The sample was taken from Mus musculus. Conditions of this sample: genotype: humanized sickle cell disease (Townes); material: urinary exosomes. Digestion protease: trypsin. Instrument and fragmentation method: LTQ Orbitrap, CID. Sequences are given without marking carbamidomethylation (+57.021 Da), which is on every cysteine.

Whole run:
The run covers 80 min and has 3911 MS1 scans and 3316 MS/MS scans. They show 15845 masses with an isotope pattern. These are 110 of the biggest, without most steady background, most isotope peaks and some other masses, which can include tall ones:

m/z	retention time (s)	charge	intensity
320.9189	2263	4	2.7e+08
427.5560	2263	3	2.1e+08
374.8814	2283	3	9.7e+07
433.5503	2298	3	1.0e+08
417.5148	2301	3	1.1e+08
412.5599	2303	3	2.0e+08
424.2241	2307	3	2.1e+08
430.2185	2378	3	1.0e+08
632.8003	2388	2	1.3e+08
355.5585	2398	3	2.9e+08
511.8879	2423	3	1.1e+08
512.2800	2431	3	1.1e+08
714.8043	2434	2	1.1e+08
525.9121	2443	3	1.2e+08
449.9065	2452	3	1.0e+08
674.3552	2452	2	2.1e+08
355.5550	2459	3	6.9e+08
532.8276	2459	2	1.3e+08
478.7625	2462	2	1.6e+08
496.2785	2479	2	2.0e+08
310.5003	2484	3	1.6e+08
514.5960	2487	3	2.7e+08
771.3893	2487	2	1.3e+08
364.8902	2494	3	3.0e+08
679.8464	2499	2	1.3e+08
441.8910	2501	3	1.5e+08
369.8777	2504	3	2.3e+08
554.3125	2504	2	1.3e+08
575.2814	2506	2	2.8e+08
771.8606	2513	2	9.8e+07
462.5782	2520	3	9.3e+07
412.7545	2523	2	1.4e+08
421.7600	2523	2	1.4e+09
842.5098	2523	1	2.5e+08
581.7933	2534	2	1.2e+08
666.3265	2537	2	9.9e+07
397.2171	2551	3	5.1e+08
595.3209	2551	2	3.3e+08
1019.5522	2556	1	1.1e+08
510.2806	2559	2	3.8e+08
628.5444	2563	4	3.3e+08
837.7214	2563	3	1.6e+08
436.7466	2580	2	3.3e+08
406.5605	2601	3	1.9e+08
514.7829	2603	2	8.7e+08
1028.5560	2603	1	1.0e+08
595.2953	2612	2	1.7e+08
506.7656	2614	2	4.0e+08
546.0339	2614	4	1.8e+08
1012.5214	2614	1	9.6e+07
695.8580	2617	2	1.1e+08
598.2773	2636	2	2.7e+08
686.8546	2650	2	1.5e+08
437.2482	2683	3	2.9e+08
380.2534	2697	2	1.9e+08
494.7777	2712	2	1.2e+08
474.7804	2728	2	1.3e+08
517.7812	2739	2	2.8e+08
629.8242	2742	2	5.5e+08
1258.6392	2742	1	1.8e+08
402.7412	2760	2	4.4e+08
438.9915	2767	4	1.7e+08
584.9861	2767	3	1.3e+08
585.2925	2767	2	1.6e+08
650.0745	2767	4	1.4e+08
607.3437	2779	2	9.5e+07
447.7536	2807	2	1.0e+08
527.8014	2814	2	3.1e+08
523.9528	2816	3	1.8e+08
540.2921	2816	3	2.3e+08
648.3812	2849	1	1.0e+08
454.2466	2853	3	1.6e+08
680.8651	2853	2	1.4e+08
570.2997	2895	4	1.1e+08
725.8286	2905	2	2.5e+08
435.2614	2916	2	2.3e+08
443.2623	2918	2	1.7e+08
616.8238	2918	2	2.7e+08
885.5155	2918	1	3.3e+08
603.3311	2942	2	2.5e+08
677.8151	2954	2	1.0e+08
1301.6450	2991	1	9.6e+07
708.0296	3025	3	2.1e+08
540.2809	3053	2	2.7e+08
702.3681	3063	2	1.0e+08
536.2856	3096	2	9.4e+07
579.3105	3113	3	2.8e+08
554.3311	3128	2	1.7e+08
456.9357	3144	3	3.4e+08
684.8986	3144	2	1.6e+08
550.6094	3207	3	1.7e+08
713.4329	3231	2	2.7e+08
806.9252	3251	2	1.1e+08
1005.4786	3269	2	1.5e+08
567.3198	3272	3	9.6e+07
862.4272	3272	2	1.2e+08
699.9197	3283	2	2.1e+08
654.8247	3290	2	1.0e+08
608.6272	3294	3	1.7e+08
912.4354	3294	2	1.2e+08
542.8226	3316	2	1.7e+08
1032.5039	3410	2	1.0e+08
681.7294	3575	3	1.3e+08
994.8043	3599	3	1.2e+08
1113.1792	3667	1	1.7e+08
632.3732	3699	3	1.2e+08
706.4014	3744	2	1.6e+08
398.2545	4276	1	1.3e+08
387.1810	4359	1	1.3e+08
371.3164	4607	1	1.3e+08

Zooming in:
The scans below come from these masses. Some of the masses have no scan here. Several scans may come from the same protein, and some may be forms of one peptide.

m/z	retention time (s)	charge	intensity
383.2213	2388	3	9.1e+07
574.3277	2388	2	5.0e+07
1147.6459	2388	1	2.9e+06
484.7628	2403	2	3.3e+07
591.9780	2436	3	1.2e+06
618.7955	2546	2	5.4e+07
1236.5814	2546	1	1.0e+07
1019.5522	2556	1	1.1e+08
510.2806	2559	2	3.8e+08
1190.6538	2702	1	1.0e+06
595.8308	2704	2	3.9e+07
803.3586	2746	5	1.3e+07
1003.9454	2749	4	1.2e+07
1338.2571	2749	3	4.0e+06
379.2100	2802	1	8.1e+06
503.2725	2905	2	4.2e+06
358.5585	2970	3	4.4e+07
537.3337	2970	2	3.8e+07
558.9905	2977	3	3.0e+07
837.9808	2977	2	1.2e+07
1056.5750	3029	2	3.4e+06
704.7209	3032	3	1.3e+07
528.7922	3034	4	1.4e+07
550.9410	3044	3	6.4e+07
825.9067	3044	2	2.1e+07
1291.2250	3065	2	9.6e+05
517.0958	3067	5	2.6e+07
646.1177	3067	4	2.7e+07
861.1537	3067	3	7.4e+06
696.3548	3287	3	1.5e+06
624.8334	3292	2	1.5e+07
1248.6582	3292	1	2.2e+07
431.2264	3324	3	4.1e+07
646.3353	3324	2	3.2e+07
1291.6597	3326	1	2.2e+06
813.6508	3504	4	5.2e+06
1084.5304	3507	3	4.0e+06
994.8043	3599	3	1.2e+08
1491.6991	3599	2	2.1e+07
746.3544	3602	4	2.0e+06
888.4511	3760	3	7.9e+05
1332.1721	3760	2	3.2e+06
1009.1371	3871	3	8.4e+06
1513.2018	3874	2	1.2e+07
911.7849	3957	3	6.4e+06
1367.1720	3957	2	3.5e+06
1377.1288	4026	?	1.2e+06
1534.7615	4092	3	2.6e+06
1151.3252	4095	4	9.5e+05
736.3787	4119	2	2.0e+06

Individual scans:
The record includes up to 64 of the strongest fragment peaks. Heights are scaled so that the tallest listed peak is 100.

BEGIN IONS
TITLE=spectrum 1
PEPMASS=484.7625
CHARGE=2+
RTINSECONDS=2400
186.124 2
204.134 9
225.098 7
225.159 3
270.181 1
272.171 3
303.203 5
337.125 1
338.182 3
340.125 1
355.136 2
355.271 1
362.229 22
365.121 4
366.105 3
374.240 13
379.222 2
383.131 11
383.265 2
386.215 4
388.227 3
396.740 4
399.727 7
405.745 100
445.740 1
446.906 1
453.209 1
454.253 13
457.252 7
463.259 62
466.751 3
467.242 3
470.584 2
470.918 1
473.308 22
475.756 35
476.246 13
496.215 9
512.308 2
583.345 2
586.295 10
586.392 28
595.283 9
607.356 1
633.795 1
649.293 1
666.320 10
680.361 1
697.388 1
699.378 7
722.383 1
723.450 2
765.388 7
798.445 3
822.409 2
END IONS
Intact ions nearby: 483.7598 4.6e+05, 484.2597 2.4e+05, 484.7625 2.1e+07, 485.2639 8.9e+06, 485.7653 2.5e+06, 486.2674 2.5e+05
What each peak is: y2 = 204.13, y3 = 303.20, y4 = 374.24, y5 = 473.31, y6 = 586.39, y7 = 723.45, y7++ = 362.23, y8++ = 405.75, b3 = 383.13, b4 = 496.22, b5 = 595.28, b6 = 666.32, b7 = 765.39, b8 = 822.41, y2-H2O = 186.12, y8-H2O++ = 396.74, b3-H2O = 365.12, a3 = 355.14, precursor-H2O++ = 475.76, precursor-NH3++ = 476.25, internal-SH = 225.10, internal-VAV = 270.18, internal-SHL = 338.18, internal-LVAV = 383.27
Peptide: [Carbamyl]-DSHLVAVGK
Match confidence: more likely than not
Protein: Deoxyribonuclease-1 (Dnase1, P49183), if the peptide is right

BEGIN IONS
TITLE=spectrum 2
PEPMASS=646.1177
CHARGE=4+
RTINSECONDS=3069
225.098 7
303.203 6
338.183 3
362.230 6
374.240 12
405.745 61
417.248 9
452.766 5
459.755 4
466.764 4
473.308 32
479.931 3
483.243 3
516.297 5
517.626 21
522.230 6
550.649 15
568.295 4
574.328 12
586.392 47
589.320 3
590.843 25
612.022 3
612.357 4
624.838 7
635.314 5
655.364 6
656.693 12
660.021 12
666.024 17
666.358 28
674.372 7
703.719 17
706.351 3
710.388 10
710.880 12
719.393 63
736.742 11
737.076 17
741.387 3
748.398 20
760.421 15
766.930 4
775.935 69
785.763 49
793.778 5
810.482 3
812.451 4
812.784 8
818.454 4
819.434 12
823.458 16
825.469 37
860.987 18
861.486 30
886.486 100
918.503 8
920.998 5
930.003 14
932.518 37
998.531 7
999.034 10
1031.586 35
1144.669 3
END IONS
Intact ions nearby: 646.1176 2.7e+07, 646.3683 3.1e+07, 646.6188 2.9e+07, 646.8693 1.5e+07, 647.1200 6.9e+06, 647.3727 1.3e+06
What each peak is: y3 = 303.20, y4 = 374.24, y5 = 473.31, y6 = 586.39, y7++ = 362.23, y8 = 810.48, y8++ = 405.75, y11++ = 590.84, y12++ = 655.36, y13++ = 719.39, y13+++ = 479.93, y14++ = 775.94, y14+++ = 517.63, y15++ = 825.47, y15+++ = 550.65, y16++ = 860.99, y16+++ = 574.33, y17+++ = 612.02, y21+++ = 785.76, y22+++ = 823.46, b6 = 748.40, b7 = 861.49, b8 = 932.52, b8++ = 466.76, b9 = 1031.59, b9++ = 516.30, b10 = 1144.67, b15++ = 886.49, b16++ = 930.00, b17++ = 998.53, b17+++ = 666.02, b18+++ = 703.72, b19+++ = 736.74, b20+++ = 760.42, b22+++ = 812.45, y13-H2O++ = 710.39, y13-NH3++ = 710.88, y14-H2O++ = 766.93, b16-H2O++ = 921.00, internal-SH = 225.10, internal-SHL = 338.18, internal-SRYD = 522.23, y17+++ isotope = 612.36, b17+++ isotope = 666.36, b19+++ isotope = 737.08, b22+++ isotope = 812.78, b17++ isotope = 999.03
Peptide: ILSRYDIAVIQEVRDSHLVAVGK
Match confidence: almost certain
Protein: Deoxyribonuclease-1 (Dnase1, P49183)

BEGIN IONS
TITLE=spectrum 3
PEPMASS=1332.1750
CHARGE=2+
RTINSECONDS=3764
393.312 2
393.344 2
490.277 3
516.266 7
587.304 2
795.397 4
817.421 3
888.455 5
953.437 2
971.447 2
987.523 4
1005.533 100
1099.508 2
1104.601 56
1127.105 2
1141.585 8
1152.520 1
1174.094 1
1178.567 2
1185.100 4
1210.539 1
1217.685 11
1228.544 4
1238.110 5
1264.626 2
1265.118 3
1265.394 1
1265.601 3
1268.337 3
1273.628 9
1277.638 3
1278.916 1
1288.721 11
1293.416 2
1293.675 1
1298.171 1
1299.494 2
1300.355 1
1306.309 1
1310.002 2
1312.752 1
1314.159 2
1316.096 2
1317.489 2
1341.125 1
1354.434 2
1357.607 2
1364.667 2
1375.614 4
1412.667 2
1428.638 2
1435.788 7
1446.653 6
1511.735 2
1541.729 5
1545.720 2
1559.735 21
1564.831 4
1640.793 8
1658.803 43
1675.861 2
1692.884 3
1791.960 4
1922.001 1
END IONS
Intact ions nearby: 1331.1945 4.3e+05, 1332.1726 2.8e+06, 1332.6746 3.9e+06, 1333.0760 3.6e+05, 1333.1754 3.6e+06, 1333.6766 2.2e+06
What each peak is: y5 = 516.27, y6 = 587.30, y8 = 795.40, y10 = 1005.53, y11 = 1104.60, y12 = 1217.69, y13 = 1288.72, y14 = 1435.79, y15 = 1564.83, y16 = 1692.88, y17 = 1791.96, y21++ = 1141.59, y22++ = 1185.10, b8 = 971.45, b9 = 1099.51, b10 = 1228.54, b11 = 1375.61, b12 = 1446.65, b13 = 1559.74, b14 = 1658.80, b22++ = 1238.11, b23++ = 1273.63, y10-H2O = 987.52, y16-NH3 = 1675.86, b8-H2O = 953.44, b10-H2O = 1210.54, b11-H2O = 1357.61, b12-H2O = 1428.64, b13-H2O = 1541.73, b14-H2O = 1640.79, b23-H2O++ = 1264.63, b23-NH3++ = 1265.12, internal-PLHAA = 490.28
Peptide: FFSPYTEVQEFAIVPLHAAPTEAV
Match confidence: almost certain
Protein: Deoxyribonuclease-1 (Dnase1, P49183)

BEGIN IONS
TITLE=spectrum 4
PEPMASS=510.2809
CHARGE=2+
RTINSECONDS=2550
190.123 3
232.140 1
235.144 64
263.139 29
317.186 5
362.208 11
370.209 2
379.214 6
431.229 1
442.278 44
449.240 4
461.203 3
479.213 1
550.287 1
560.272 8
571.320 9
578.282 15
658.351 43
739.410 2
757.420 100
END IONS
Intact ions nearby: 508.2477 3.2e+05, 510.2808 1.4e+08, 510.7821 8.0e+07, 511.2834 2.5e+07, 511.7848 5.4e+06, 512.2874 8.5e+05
What each peak is: y2 = 232.14, y4 = 442.28, y5 = 571.32, y6 = 658.35, y7 = 757.42, y7++ = 379.21, b2 = 263.14, b3 = 362.21, b4 = 449.24, b5 = 578.28, y7-H2O = 739.41, y7-H2O++ = 370.21, b4-H2O = 431.23, b5-H2O = 560.27, a2 = 235.14, a5 = 550.29
Peptide: YVVSEPLGR
Match confidence: almost certain
Protein: Deoxyribonuclease-1 (Dnase1, P49183)

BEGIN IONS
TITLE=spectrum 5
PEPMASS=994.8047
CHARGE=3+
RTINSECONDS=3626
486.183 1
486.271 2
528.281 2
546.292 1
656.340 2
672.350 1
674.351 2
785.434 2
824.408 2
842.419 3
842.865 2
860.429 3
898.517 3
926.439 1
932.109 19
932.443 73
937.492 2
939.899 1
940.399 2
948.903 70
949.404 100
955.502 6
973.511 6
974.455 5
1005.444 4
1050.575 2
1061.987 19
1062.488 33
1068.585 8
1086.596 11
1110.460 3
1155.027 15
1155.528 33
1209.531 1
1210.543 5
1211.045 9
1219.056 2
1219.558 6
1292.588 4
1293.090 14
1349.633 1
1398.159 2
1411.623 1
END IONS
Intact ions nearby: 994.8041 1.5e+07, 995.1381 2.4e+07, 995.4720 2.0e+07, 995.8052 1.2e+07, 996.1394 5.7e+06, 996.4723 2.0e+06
What each peak is: y9 = 1110.46, y10 = 1209.53, y12 = 1411.62, y15++ = 842.87, y17++ = 948.90, y18++ = 1005.44, y19++ = 1061.99, y20++ = 1155.03, y21++ = 1219.06, y22++ = 1292.59, y24+++ = 932.11, b5 = 546.29, b6 = 674.35, b7 = 860.43, b8 = 973.51, b9 = 1086.60, y17-H2O++ = 939.90, y21-NH3++ = 1210.54, b5-H2O = 528.28, b6-H2O = 656.34, b7-H2O = 842.42, b8-H2O = 955.50, b9-H2O = 1068.59, internal-PDSAD = 486.18, internal-PIFQ = 486.27, internal-PIFQW = 672.35, internal-PIFQWL = 785.43, y17-H2O++ isotope = 940.40, y17++ isotope = 949.40, y19++ isotope = 1062.49, y20++ isotope = 1155.53, y21-NH3++ isotope = 1211.05, y21++ isotope = 1219.56
Peptide: TSPIFQWLIPDSADTTVTSTHCAYDR
Match confidence: highly likely
Protein: Deoxyribonuclease-1 (Dnase1, P49183)

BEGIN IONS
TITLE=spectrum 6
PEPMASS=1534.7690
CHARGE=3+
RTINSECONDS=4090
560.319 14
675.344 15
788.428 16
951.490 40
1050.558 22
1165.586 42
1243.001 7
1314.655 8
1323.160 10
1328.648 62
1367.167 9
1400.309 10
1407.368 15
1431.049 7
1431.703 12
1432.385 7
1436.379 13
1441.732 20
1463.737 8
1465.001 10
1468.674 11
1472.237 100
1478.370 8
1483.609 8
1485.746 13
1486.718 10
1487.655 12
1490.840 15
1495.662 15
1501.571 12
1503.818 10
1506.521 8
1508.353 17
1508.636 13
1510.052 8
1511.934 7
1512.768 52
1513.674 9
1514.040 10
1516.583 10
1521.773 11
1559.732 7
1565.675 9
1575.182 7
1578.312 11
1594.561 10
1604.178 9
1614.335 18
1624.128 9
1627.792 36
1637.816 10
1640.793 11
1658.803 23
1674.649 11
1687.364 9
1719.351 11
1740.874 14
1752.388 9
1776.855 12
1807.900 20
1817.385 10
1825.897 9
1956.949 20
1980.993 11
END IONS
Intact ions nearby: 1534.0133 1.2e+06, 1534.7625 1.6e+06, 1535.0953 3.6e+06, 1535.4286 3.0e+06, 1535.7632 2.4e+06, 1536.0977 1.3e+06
What each peak is: y4 = 560.32, y5 = 675.34, y6 = 788.43, y7 = 951.49, y8 = 1050.56, y9 = 1165.59, y10 = 1328.65, y11 = 1441.73, y12 = 1512.77, y13 = 1627.79, y14 = 1740.87, y16 = 1956.95, y24++ = 1367.17, y26++ = 1472.24, y27++ = 1521.77, y28++ = 1578.31, y30++ = 1687.36, y37+++ = 1407.37, y38+++ = 1436.38, b13 = 1559.73, b14 = 1658.80, b24++ = 1323.16, b33++ = 1825.90, b14-H2O = 1640.79, b24-NH3++ = 1314.66, b33-NH3++ = 1817.39
Peptide: FFSPYTEVQEFAIVPLHAAPTEAVSEIDALYDVYLDVWQK isolated at M+1
Match confidence: highly likely
Protein: Deoxyribonuclease-1 (Dnase1, P49183)

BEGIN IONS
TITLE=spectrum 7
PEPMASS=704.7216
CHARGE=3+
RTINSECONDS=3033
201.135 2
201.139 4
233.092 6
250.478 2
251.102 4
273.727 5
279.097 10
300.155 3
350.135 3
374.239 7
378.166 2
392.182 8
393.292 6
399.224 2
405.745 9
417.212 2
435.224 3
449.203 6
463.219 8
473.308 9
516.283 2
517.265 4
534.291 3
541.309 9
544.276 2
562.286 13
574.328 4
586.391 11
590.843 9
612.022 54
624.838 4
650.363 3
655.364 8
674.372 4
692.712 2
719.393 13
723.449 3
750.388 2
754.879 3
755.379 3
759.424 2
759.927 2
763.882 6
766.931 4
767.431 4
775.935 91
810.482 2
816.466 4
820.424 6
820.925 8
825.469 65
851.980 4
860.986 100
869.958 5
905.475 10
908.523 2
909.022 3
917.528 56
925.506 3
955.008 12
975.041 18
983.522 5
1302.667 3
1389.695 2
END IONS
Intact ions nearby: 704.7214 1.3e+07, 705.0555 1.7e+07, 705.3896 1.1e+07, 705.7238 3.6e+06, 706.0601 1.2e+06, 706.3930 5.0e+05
Relative to scan 2, this peptide measures about 469.30 Da lighter. The peaks in common include scan 2's y11++, y12++, y13++, y14++, y15++, y16++, y16+++ and y17+++. Shifted by that mass, divided by the ion's charge: that scan's b6 to 279.10 (b2 here), b7 to 392.18 (b3 here), b8 to 463.22 (b4 here), b9 to 562.29 (b5 here), b17++ to 763.88 (b13++ here).
What each peak is: y4 = 374.24, y5 = 473.31, y6 = 586.39, y7 = 723.45, y8 = 810.48, y8++ = 405.75, y9 = 925.51, y10++ = 541.31, y11++ = 590.84, y12++ = 655.36, y13++ = 719.39, y14++ = 775.94, y15++ = 825.47, y16++ = 860.99, y16+++ = 574.33, y17++ = 917.53, y17+++ = 612.02, y18++ = 975.04, y18+++ = 650.36, b2 = 279.10, b3 = 392.18, b4 = 463.22, b5 = 562.29, b11 = 1302.67, b12 = 1389.70, b13++ = 763.88, b14++ = 820.42, b15++ = 869.96, b16++ = 905.48, b17++ = 955.01, b18++ = 983.52, y14-H2O++ = 766.93, y15-H2O++ = 816.47, y16-H2O++ = 851.98, y17-H2O++ = 908.52, y17-NH3++ = 909.02, b5-H2O = 544.28, b13-H2O++ = 754.88, a2 = 251.10, a4 = 435.22, a5 = 534.29, internal-DIA = 300.16, internal-DIAV = 399.22, b13-H2O++ isotope = 755.38, y14-H2O++ isotope = 767.43, b14++ isotope = 820.93
Peptide: YDIAVIQEVRDSHLVAVGK
Match confidence: almost certain
Protein: Deoxyribonuclease-1 (Dnase1, P49183)

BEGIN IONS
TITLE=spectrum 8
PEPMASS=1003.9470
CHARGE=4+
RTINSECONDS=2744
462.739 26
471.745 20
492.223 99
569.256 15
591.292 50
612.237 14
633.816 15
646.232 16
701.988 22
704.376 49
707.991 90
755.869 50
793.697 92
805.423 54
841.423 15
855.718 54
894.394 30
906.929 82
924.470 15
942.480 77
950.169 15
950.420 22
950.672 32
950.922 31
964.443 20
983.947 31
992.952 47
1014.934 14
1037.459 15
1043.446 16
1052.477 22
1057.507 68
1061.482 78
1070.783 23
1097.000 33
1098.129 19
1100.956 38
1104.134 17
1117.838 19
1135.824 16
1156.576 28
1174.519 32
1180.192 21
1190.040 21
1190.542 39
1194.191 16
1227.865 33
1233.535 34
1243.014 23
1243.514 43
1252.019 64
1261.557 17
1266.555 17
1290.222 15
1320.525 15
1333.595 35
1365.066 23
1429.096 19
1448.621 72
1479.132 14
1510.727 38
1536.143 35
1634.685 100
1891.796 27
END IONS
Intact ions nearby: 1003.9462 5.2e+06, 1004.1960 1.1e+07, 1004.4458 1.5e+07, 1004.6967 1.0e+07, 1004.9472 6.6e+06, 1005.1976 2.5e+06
What each peak is: y4 = 492.22, y5 = 591.29, y6 = 704.38, y7 = 805.42, y8 = 942.48, y8++ = 471.75, y9 = 1057.51, y10 = 1156.58, y13 = 1510.73, y13++ = 755.87, y16++ = 906.93, y17++ = 964.44, y18++ = 992.95, y19++ = 1061.48, y19+++ = 707.99, y20++ = 1097.00, y21++ = 1190.04, y21+++ = 793.70, y23+++ = 855.72, y32+++ = 1180.19, y33+++ = 1233.54, y34+++ = 1266.56, y34++++ = 950.17, b12 = 1333.60, b13 = 1448.62, b15 = 1634.69, b17 = 1891.80, b18++ = 1014.93, b19++ = 1043.45, b20++ = 1100.96, b23++ = 1252.02, b25++ = 1365.07, b26++ = 1429.10, b28++ = 1536.14, b32+++ = 1174.52, y8-H2O = 924.47, y8-H2O++ = 462.74, y11-H2O++ = 633.82, y18-H2O++ = 983.95, y19-H2O++ = 1052.48, b6-NH3 = 646.23, b23-H2O++ = 1243.01, b23-NH3++ = 1243.51, internal-PEQVD = 569.26, y34++++ isotope = 950.42, y34++++ 2nd isotope = 950.67, y34++++ 3rd isotope = 950.92, y21++ isotope = 1190.54
Peptide: TNVCGMIQGTRDDADWAHGDSSQPEQVDHTLVGQCK
Match confidence: almost certain
Protein: Meprin A subunit alpha (Mep1a, P28825)

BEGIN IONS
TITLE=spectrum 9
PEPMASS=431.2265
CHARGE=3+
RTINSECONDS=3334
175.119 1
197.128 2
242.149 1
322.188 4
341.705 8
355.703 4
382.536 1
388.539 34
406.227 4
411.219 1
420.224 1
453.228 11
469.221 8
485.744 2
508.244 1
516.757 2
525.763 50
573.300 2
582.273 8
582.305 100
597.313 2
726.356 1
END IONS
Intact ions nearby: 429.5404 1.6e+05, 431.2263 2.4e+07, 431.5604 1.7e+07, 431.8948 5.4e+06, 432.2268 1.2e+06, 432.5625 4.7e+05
What each peak is: y1 = 175.12, y2 = 322.19, y3 = 453.23, y4 = 582.27, y7++ = 469.22, y8++ = 525.76, y9++ = 582.31, y9+++ = 388.54, b3 = 242.15, b7++ = 355.70, b8++ = 420.22, b9++ = 485.74, y8-H2O++ = 516.76, y9-H2O++ = 573.30, b8-H2O++ = 411.22
Peptide: GAILHAFEMFR
Match confidence: almost certain
Protein: Meprin A subunit alpha (Mep1a, P28825)

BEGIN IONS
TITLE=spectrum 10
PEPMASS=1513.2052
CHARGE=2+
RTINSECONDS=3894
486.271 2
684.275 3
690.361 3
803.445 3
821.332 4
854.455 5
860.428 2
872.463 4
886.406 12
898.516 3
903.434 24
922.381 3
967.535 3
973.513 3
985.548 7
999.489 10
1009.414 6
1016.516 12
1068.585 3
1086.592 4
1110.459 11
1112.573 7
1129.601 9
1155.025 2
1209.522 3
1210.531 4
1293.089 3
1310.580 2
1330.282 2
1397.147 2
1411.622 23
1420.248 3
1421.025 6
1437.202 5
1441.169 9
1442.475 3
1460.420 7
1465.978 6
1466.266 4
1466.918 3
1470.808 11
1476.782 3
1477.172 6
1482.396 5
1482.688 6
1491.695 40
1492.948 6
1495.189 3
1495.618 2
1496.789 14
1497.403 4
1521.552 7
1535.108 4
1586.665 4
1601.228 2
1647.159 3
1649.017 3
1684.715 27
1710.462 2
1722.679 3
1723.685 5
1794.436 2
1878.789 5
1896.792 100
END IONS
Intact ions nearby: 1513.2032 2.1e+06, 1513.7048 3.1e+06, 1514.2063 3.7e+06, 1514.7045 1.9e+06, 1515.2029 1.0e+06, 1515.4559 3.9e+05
Compared with scan 5, this peptide measures about 43.00 Da heavier. Shared peaks include that scan's y9, y10, y12 and y20++. Shifted by that mass: scan 5's b7 to 903.43, b8 to 1016.52, b9 to 1129.60.
What each peak is: y5 = 684.28, y6 = 821.33, y7 = 922.38, y8 = 1009.41, y9 = 1110.46, y10 = 1209.52, y11 = 1310.58, y12 = 1411.62, y15 = 1684.72, y17 = 1896.79, y20++ = 1155.03, y25++ = 1441.17, b7 = 903.43, b8 = 1016.52, b9 = 1129.60, y17-H2O = 1878.79, y21-NH3++ = 1210.53, b7-NH3 = 886.41, b8-NH3 = 999.49, b9-NH3 = 1112.57, internal-PIFQ = 486.27
Peptide: [Carbamyl]-TSPIFQWLIPDSADTTVTSTHCAYDR
Match confidence: highly likely
Protein: Deoxyribonuclease-1 (Dnase1, P49183)

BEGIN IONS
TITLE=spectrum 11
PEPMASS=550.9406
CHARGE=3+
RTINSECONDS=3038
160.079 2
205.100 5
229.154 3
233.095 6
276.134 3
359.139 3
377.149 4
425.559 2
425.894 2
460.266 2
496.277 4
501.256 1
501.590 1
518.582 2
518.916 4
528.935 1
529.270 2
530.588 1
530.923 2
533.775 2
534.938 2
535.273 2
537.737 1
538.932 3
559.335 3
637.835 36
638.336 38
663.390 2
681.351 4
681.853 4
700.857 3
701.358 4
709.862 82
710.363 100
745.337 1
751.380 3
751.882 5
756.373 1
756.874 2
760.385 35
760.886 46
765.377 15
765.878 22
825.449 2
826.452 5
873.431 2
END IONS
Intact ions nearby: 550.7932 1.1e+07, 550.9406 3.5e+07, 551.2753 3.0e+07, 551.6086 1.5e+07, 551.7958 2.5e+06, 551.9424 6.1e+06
What each peak is: y3 = 460.27, y4 = 559.34, y7++ = 496.28, y10++ = 637.84, y11++ = 681.35, y12++ = 709.86, y13++ = 760.39, b2 = 233.10, b4 = 377.15, y12-H2O++ = 700.86, y13-H2O++ = 751.38, b4-H2O = 359.14, b10-H2O++ = 537.74, a2 = 205.10, y10++ isotope = 638.34, y11++ isotope = 681.85, y12-H2O++ isotope = 701.36, y12++ isotope = 710.36, y13-H2O++ isotope = 751.88, y13++ isotope = 760.89
Peptide: MTGSPADRFEVWVR
Match confidence: almost certain
Protein: Meprin A subunit alpha (Mep1a, P28825)

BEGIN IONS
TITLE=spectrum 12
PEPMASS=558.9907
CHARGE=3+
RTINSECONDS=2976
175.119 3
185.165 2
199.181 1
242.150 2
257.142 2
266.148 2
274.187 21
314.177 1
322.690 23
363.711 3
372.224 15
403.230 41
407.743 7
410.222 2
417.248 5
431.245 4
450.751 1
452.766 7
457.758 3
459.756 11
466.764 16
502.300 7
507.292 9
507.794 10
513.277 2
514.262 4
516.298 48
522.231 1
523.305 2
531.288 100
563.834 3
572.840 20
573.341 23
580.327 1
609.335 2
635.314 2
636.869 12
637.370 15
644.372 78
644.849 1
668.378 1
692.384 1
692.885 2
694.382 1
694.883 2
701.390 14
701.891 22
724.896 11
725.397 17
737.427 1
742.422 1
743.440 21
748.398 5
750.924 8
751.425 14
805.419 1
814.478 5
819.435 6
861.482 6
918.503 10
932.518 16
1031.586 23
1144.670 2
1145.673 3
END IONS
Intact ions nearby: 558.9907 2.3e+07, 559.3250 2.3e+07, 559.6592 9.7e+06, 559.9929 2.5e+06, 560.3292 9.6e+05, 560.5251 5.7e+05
Relative to scan 2, the neutral mass is about 906.49 Da lighter. Recurring here: that scan's b6, b7, b8, b8++, b9, b9++ and b10. Shifted by that mass, divided by the ion's charge: scan 2's y13++ to 266.15 (y4++ here), y14++ to 322.69 (y5++ here), y15++ to 372.22 (y6++ here), y16++ to 407.74 (y7++ here).
What each peak is: y1 = 175.12, y2 = 274.19, y3 = 403.23, y4 = 531.29, y4++ = 266.15, y5 = 644.37, y5++ = 322.69, y6 = 743.44, y6++ = 372.22, y7 = 814.48, y7++ = 407.74, y12++ = 724.90, b6 = 748.40, b7 = 861.48, b7++ = 431.25, b8 = 932.52, b8++ = 466.76, b9 = 1031.59, b9++ = 516.30, b10 = 1144.67, b10++ = 572.84, b11++ = 636.87, b12++ = 701.39, b13++ = 750.92, y4-H2O = 513.28, y4-NH3 = 514.26, y4-H2O++ = 257.14, y5-NH3++ = 314.18, y6-NH3++ = 363.71, b8-H2O++ = 457.76, b9-H2O++ = 507.29, b10-H2O++ = 563.83, b12-H2O++ = 692.38, a2 = 199.18, internal-IQ = 242.15, internal-SRYD = 522.23, b9-H2O++ isotope = 507.79, b10++ isotope = 573.34, b11++ isotope = 637.37, b12-H2O++ isotope = 692.89, b12++ isotope = 701.89, y12++ isotope = 725.40, b13++ isotope = 751.43, b10 isotope = 1145.67
Peptide: ILSRYDIAVIQEVR
Match confidence: almost certain
Protein: Deoxyribonuclease-1 (Dnase1, P49183)

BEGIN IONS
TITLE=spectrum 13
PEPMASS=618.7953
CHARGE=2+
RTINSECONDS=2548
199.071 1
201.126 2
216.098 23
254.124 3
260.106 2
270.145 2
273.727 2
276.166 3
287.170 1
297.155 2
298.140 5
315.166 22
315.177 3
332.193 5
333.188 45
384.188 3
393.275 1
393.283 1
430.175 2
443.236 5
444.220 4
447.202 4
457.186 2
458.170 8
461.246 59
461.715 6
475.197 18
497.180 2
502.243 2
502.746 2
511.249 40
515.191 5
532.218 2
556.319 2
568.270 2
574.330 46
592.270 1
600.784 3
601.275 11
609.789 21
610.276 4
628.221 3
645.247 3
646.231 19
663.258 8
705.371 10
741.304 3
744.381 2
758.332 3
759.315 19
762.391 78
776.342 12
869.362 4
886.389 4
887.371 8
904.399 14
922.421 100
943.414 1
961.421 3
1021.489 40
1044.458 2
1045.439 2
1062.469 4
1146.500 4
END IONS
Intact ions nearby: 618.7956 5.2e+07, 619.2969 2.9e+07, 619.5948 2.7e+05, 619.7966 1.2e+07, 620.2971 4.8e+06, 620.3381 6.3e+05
What each peak is: y2 = 276.17, y3 = 333.19, y4 = 461.25, y5 = 574.33, y6 = 705.37, y7 = 762.39, y8 = 922.42, y8++ = 461.72, y9 = 1021.49, y9++ = 511.25, y10++ = 568.27, b2 = 216.10, b3 = 315.17, b4 = 475.20, b5 = 532.22, b6 = 663.26, b7 = 776.34, b8 = 904.40, b9 = 961.42, b10 = 1062.47, y3-H2O = 315.18, y4-H2O = 443.24, y4-NH3 = 444.22, y5-H2O = 556.32, y7-H2O = 744.38, y9-H2O++ = 502.24, b2-NH3 = 199.07, b3-H2O = 297.16, b3-NH3 = 298.14, b4-H2O = 457.19, b4-NH3 = 458.17, b5-NH3 = 515.19, b6-H2O = 645.25, b6-NH3 = 646.23, b7-H2O = 758.33, b7-NH3 = 759.32, b8-H2O = 886.39, b8-NH3 = 887.37, b9-H2O = 943.41, b10-H2O = 1044.46, b10-NH3 = 1045.44, a3 = 287.17, a4 = 447.20, precursor-H2O++ = 609.79, precursor-NH3++ = 610.28, internal-VC = 260.11, y9-H2O++ isotope = 502.75
Peptide: TNVCGMIQGTR
Match confidence: almost certain
Protein: Meprin A subunit alpha (Mep1a, P28825)

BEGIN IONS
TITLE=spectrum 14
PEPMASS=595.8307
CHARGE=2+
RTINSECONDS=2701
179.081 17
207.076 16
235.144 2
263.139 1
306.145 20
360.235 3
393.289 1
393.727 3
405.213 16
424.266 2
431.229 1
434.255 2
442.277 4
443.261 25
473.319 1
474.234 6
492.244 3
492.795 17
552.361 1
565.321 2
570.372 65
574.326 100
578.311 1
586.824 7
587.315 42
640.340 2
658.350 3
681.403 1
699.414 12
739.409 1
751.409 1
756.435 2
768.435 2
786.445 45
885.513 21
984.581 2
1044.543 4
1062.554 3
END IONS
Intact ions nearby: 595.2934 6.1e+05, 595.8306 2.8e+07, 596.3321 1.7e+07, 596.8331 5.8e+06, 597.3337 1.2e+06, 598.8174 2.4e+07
What each peak is: y3 = 360.24, y4 = 473.32, y5 = 570.37, y6 = 699.41, y7 = 786.45, y7++ = 393.73, y8 = 885.51, y8++ = 443.26, y9 = 984.58, y9++ = 492.80, b1 = 207.08, b2 = 306.15, b3 = 405.21, b4 = 492.24, b9 = 1044.54, y6-H2O = 681.40, y7-H2O = 768.44, y8-H2O++ = 434.26, b4-H2O = 474.23, a1 = 179.08, precursor-H2O++ = 586.82, precursor-NH3++ = 587.32, internal-PLGR = 424.27
Peptide: [Carbamyl]-YVVSEPLGRK
Match confidence: highly likely
Protein: Deoxyribonuclease-1 (Dnase1, P49183)

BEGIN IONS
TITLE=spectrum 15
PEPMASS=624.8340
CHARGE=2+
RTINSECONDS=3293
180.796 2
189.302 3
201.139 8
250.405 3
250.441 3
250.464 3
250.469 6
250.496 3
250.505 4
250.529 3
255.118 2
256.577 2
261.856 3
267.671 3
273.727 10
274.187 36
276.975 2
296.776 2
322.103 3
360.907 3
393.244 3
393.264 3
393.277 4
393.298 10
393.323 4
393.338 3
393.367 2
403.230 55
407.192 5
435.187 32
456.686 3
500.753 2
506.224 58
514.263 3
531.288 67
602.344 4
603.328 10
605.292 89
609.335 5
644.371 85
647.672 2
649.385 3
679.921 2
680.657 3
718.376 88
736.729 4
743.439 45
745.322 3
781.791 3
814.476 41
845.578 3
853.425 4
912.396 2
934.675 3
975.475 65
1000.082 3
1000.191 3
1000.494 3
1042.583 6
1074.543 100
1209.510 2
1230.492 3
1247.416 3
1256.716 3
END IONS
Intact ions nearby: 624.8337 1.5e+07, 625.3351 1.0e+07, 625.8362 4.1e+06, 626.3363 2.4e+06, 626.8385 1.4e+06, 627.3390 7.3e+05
Compared with scan 12, the neutral mass is about 426.30 Da lighter. Recurring here: that scan's y2, y3, y4, y5, y6 and y7. Shifted by that mass: scan 12's b6 to 322.10 (b2 here), b7 to 435.19 (b3 here), b8 to 506.22 (b4 here), b9 to 605.29 (b5 here), b10 to 718.38 (b6 here).
What each peak is: y2 = 274.19, y3 = 403.23, y4 = 531.29, y5 = 644.37, y6 = 743.44, y7 = 814.48, y9 = 1042.58, b2 = 322.10, b3 = 435.19, b4 = 506.22, b5 = 605.29, b6 = 718.38, b8 = 975.48, b9 = 1074.54, y4-NH3 = 514.26, a3 = 407.19
Peptide: [Carbamyl]-YDIAVIQEVR
Match confidence: highly likely
Protein: Deoxyribonuclease-1 (Dnase1, P49183)

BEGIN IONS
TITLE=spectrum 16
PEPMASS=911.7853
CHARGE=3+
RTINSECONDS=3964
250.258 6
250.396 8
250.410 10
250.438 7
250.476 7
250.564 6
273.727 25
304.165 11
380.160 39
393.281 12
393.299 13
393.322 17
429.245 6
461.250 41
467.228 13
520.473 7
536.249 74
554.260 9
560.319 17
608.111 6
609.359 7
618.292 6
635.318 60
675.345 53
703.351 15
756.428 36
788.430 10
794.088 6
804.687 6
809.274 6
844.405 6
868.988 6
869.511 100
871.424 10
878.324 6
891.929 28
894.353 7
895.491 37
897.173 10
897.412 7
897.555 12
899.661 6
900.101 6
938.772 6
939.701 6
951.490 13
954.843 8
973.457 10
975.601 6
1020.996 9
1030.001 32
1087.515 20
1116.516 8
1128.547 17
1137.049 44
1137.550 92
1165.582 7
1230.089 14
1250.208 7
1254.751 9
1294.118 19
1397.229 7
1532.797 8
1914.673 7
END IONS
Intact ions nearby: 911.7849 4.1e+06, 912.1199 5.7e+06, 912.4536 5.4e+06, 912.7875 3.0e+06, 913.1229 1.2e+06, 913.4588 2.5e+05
What each peak is: y3 = 461.25, y4 = 560.32, y5 = 675.35, y6 = 788.43, y7 = 951.49, y9 = 1165.58, y19++ = 1128.55, b14++ = 703.35, b17++ = 891.93, b18++ = 973.46, b19++ = 1030.00, b20++ = 1087.52, b21++ = 1137.05, b22++ = 1230.09, b23++ = 1294.12, b19-H2O++ = 1021.00, b21++ isotope = 1137.55
Peptide: HAAPTEAVSEIDALYDVYLDVWQK
Match confidence: highly likely
Protein: Deoxyribonuclease-1 (Dnase1, P49183)

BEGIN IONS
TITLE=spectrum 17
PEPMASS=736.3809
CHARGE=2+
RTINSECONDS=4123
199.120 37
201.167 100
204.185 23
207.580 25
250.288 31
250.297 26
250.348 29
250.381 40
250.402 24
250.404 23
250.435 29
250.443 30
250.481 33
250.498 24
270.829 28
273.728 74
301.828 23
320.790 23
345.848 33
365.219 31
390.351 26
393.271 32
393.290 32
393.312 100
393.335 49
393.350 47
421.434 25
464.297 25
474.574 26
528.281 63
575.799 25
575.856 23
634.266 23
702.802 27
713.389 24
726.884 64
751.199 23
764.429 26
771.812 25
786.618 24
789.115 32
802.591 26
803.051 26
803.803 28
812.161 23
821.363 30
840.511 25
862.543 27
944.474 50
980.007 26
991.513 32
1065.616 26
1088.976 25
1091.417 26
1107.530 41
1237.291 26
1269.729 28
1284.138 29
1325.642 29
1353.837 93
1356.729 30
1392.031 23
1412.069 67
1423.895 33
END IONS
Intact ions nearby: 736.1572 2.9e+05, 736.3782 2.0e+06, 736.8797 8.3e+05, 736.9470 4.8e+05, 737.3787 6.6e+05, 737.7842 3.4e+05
What each peak is: -
Peptide: none found

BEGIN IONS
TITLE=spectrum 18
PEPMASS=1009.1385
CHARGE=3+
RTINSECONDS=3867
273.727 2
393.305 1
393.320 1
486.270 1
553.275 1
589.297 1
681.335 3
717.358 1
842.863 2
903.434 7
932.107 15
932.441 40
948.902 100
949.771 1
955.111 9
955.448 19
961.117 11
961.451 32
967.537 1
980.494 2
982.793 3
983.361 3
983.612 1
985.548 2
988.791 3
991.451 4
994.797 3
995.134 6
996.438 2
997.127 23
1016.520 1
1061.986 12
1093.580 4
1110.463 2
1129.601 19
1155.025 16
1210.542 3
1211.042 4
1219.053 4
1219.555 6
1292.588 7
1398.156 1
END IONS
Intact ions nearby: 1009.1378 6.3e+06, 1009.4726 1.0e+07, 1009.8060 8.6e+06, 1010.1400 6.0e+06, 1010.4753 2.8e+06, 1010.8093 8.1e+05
What each peak is: y9 = 1110.46, y15++ = 842.86, y17++ = 948.90, y19++ = 1061.99, y20++ = 1155.03, y21++ = 1219.05, y22++ = 1292.59, y24+++ = 932.11, y25+++ = 961.12, b5 = 589.30, b6 = 717.36, b7 = 903.43, b8 = 1016.52, b9 = 1129.60, y18-H2O++ = 996.44, y21-NH3++ = 1210.54, internal-PIFQ = 486.27, y24+++ isotope = 932.44, y25+++ isotope = 961.45, y21-NH3++ isotope = 1211.04, y21++ isotope = 1219.56
Peptide: [Carbamyl]-TSPIFQWLIPDSADTTVTSTHCAYDR
Match confidence: less likely
Protein: Deoxyribonuclease-1 (Dnase1, P49183), if the peptide is right

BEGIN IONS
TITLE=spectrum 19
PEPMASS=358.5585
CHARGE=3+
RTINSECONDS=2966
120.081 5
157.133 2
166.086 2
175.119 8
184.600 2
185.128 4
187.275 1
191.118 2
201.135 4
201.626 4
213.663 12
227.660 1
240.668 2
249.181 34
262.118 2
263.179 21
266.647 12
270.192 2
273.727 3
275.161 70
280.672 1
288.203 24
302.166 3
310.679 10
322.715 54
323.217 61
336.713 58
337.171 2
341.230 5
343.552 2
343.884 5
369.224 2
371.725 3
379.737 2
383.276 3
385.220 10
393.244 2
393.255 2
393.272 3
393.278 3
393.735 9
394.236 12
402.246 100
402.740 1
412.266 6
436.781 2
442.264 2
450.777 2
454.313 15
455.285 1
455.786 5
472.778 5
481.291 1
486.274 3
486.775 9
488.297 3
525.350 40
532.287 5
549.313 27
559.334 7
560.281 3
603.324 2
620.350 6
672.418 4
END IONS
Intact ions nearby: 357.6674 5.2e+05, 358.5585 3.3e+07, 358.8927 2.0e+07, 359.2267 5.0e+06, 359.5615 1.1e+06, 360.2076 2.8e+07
What each peak is: y1 = 175.12, y2 = 288.20, y3 = 402.25, y3++ = 201.63, y4 = 549.31, y4++ = 275.16, y5 = 620.35, y5++ = 310.68, y7++ = 402.74, b2 = 270.19, b3 = 383.28, b4 = 454.31, b4++ = 227.66, b5 = 525.35, b5++ = 263.18, b6 = 672.42, b6++ = 336.71, b7++ = 393.74, y3-NH3 = 385.22, y4-NH3 = 532.29, y4-NH3++ = 266.65, y5-NH3 = 603.32, y5-NH3++ = 302.17, internal-IA-CO = 157.13, internal-IA = 185.13, internal-FN = 262.12, internal-RIA = 341.23, internal-RIAA = 412.27, immonium F = 120.08
Peptide: LRIAAFNIR
Match confidence: almost certain
Protein: Deoxyribonuclease-1 (Dnase1, P49183)

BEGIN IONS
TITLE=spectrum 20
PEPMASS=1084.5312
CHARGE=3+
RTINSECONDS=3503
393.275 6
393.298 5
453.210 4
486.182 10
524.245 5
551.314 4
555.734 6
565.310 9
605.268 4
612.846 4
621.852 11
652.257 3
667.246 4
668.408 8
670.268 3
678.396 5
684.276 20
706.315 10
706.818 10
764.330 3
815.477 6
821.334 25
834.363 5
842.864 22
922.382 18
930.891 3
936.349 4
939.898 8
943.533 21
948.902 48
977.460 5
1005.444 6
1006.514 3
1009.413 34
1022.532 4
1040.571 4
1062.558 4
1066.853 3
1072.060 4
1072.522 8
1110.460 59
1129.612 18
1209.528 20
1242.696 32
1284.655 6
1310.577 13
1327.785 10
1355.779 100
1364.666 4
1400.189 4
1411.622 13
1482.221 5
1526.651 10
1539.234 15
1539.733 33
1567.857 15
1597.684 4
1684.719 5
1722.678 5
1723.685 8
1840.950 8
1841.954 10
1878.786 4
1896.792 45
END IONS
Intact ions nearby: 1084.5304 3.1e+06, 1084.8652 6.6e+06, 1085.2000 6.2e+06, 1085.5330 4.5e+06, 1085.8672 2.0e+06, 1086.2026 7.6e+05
Compared with scan 5, this peptide measures about 269.18 Da heavier. Recurring here: that scan's y9, y10, y12, y15++, y17++ and y18++. Moved by the same mass: that scan's b5 to 815.48 (b7 here), b6 to 943.53 (b8 here), b7 to 1129.61 (b9 here), b8 to 1242.70 (b10 here), b9 to 1355.78 (b11 here).
What each peak is: y3 = 453.21, y4 = 524.25, y5 = 684.28, y6 = 821.33, y7 = 922.38, y8 = 1009.41, y9 = 1110.46, y9++ = 555.73, y10 = 1209.53, y10++ = 605.27, y11 = 1310.58, y12 = 1411.62, y12++ = 706.32, y13 = 1526.65, y14 = 1597.68, y15 = 1684.72, y15++ = 842.86, y17 = 1896.79, y17++ = 948.90, y18++ = 1005.44, b6 = 668.41, b7 = 815.48, b8 = 943.53, b9 = 1129.61, b9++ = 565.31, b10 = 1242.70, b10++ = 621.85, b11 = 1355.78, b11++ = 678.40, b13 = 1567.86, b16 = 1840.95, b23++ = 1284.66, b24++ = 1364.67, b25++ = 1400.19, b27++ = 1539.23, y5-NH3 = 667.25, y17-H2O = 1878.79, y17-H2O++ = 939.90, b10-H2O++ = 612.85, b19-H2O++ = 1062.56, a11 = 1327.79, internal-PDSAD = 486.18, y12++ isotope = 706.82, b27++ isotope = 1539.73, b16 isotope = 1841.95
Peptide: LRTSPIFQWLIPDSADTTVTSTHCAYDR
Match confidence: almost certain
Protein: Deoxyribonuclease-1 (Dnase1, P49183)

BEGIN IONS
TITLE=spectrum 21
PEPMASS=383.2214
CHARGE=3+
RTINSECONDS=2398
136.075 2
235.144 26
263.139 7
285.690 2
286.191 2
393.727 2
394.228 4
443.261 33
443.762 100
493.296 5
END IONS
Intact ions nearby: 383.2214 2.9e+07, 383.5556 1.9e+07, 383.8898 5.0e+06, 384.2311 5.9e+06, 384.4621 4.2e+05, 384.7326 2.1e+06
Against scan 14, this peptide measures about 43.00 Da lighter. The peaks in common include that scan's y7++ and y8++. Moved by the same mass: that scan's b2 to 263.14.
What each peak is: y5++ = 285.69, y7++ = 393.73, y8++ = 443.26, b2 = 263.14, y2-NH3 = 286.19, a2 = 235.14, immonium Y = 136.08
Peptide: YVVSEPLGRK
Match confidence: highly likely
Protein: Deoxyribonuclease-1 (Dnase1, P49183)

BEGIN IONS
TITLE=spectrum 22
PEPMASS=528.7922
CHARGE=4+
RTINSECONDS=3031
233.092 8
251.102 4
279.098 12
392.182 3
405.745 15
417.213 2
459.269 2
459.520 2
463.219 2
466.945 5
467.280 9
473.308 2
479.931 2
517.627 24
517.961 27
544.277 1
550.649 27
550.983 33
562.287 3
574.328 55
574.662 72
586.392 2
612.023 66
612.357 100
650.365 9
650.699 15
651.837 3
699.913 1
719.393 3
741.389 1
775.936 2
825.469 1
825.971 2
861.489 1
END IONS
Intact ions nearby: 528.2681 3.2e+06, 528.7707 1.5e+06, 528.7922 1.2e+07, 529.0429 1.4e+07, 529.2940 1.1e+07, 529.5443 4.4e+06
The same neutral mass as scan 7, at another charge and at about the same time. Recurring here: that scan's y6, y8++, y13++, y14++, y15++, y16+++, y17+++ and y18+++.
What each peak is: y5 = 473.31, y6 = 586.39, y8++ = 405.75, y13++ = 719.39, y13+++ = 479.93, y14++ = 775.94, y14+++ = 517.63, y15++ = 825.47, y15+++ = 550.65, y16+++ = 574.33, y17+++ = 612.02, y17++++ = 459.27, y18+++ = 650.37, b2 = 279.10, b3 = 392.18, b4 = 463.22, b5 = 562.29, b11++ = 651.84, b5-H2O = 544.28, a2 = 251.10, y17++++ isotope = 459.52, y14+++ isotope = 517.96, y15+++ isotope = 550.98, y16+++ isotope = 574.66, y17+++ isotope = 612.36, y18+++ isotope = 650.70, y15++ isotope = 825.97
Peptide: YDIAVIQEVRDSHLVAVGK
Match confidence: almost certain
Protein: Deoxyribonuclease-1 (Dnase1, P49183)

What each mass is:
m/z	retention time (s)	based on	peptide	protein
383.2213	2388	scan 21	YVVSEPLGRK	Dnase1
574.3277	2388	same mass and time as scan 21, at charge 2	YVVSEPLGRK	Dnase1
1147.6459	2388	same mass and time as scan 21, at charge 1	YVVSEPLGRK	Dnase1
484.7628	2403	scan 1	[Carbamyl]-DSHLVAVGK (uncertain)	Dnase1, if the peptide is right
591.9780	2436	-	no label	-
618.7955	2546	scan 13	TNVCGMIQGTR	Mep1a
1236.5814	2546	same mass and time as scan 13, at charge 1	TNVCGMIQGTR	Mep1a
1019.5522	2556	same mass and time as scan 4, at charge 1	YVVSEPLGR	Dnase1
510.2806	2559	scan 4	YVVSEPLGR	Dnase1
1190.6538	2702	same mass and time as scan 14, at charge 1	[Carbamyl]-YVVSEPLGRK	Dnase1
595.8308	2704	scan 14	[Carbamyl]-YVVSEPLGRK	Dnase1
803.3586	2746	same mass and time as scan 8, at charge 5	TNVCGMIQGTRDDADWAHGDSSQPEQVDHTLVGQCK	Mep1a
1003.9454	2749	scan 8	TNVCGMIQGTRDDADWAHGDSSQPEQVDHTLVGQCK	Mep1a
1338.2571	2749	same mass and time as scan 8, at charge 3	TNVCGMIQGTRDDADWAHGDSSQPEQVDHTLVGQCK	Mep1a
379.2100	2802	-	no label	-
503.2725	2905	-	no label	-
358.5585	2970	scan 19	LRIAAFNIR	Dnase1
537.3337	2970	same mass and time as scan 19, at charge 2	LRIAAFNIR	Dnase1
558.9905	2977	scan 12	ILSRYDIAVIQEVR	Dnase1
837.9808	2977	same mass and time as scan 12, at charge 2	ILSRYDIAVIQEVR	Dnase1
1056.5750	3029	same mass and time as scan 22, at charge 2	YDIAVIQEVRDSHLVAVGK	Dnase1
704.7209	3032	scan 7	YDIAVIQEVRDSHLVAVGK	Dnase1
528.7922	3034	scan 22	YDIAVIQEVRDSHLVAVGK	Dnase1
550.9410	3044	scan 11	MTGSPADRFEVWVR	Mep1a
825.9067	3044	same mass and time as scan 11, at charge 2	MTGSPADRFEVWVR	Mep1a
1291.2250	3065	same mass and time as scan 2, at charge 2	ILSRYDIAVIQEVRDSHLVAVGK	Dnase1
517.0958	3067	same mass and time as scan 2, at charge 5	ILSRYDIAVIQEVRDSHLVAVGK	Dnase1
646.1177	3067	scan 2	ILSRYDIAVIQEVRDSHLVAVGK	Dnase1
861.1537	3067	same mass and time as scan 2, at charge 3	ILSRYDIAVIQEVRDSHLVAVGK	Dnase1
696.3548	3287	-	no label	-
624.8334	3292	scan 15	[Carbamyl]-YDIAVIQEVR	Dnase1
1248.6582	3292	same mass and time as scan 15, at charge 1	[Carbamyl]-YDIAVIQEVR	Dnase1
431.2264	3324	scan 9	GAILHAFEMFR	Mep1a
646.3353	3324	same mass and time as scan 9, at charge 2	GAILHAFEMFR	Mep1a
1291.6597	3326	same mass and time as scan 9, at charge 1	GAILHAFEMFR	Mep1a
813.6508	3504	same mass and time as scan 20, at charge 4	LRTSPIFQWLIPDSADTTVTSTHCAYDR	Dnase1
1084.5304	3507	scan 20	LRTSPIFQWLIPDSADTTVTSTHCAYDR	Dnase1
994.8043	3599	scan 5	TSPIFQWLIPDSADTTVTSTHCAYDR	Dnase1
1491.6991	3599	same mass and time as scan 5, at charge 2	TSPIFQWLIPDSADTTVTSTHCAYDR	Dnase1
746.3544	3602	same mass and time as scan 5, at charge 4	TSPIFQWLIPDSADTTVTSTHCAYDR	Dnase1
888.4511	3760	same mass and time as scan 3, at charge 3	FFSPYTEVQEFAIVPLHAAPTEAV	Dnase1
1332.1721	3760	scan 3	FFSPYTEVQEFAIVPLHAAPTEAV	Dnase1
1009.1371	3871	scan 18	[Carbamyl]-TSPIFQWLIPDSADTTVTSTHCAYDR (only a guess)	Dnase1, if the peptide is right
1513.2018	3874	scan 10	[Carbamyl]-TSPIFQWLIPDSADTTVTSTHCAYDR	Dnase1
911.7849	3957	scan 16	HAAPTEAVSEIDALYDVYLDVWQK	Dnase1
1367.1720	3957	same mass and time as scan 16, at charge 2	HAAPTEAVSEIDALYDVYLDVWQK	Dnase1
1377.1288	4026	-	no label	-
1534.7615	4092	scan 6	FFSPYTEVQEFAIVPLHAAPTEAVSEIDALYDVYLDVWQK isolated at M+1	Dnase1
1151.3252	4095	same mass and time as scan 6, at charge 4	FFSPYTEVQEFAIVPLHAAPTEAVSEIDALYDVYLDVWQK isolated at M+1	Dnase1
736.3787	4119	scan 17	no label	-

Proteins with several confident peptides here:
- Scans 2, 3, 4, 5, 6, 7, 10, 12, 14, 15, 16, 19, 20, 21 and 22: 12 peptides of Deoxyribonuclease-1 (Dnase1, P49183). These scans cover residues 23-31, 50-72, 87-96, 140-179 and 208-235 of its 284 residues. Scans 1 and 18 may belong here too.
- Scans 8, 9, 11 and 13: 4 peptides of Meprin A subunit alpha (Mep1a, P28825). These scans cover residues 92-102, 273-308 and 349-362 of its 747 residues.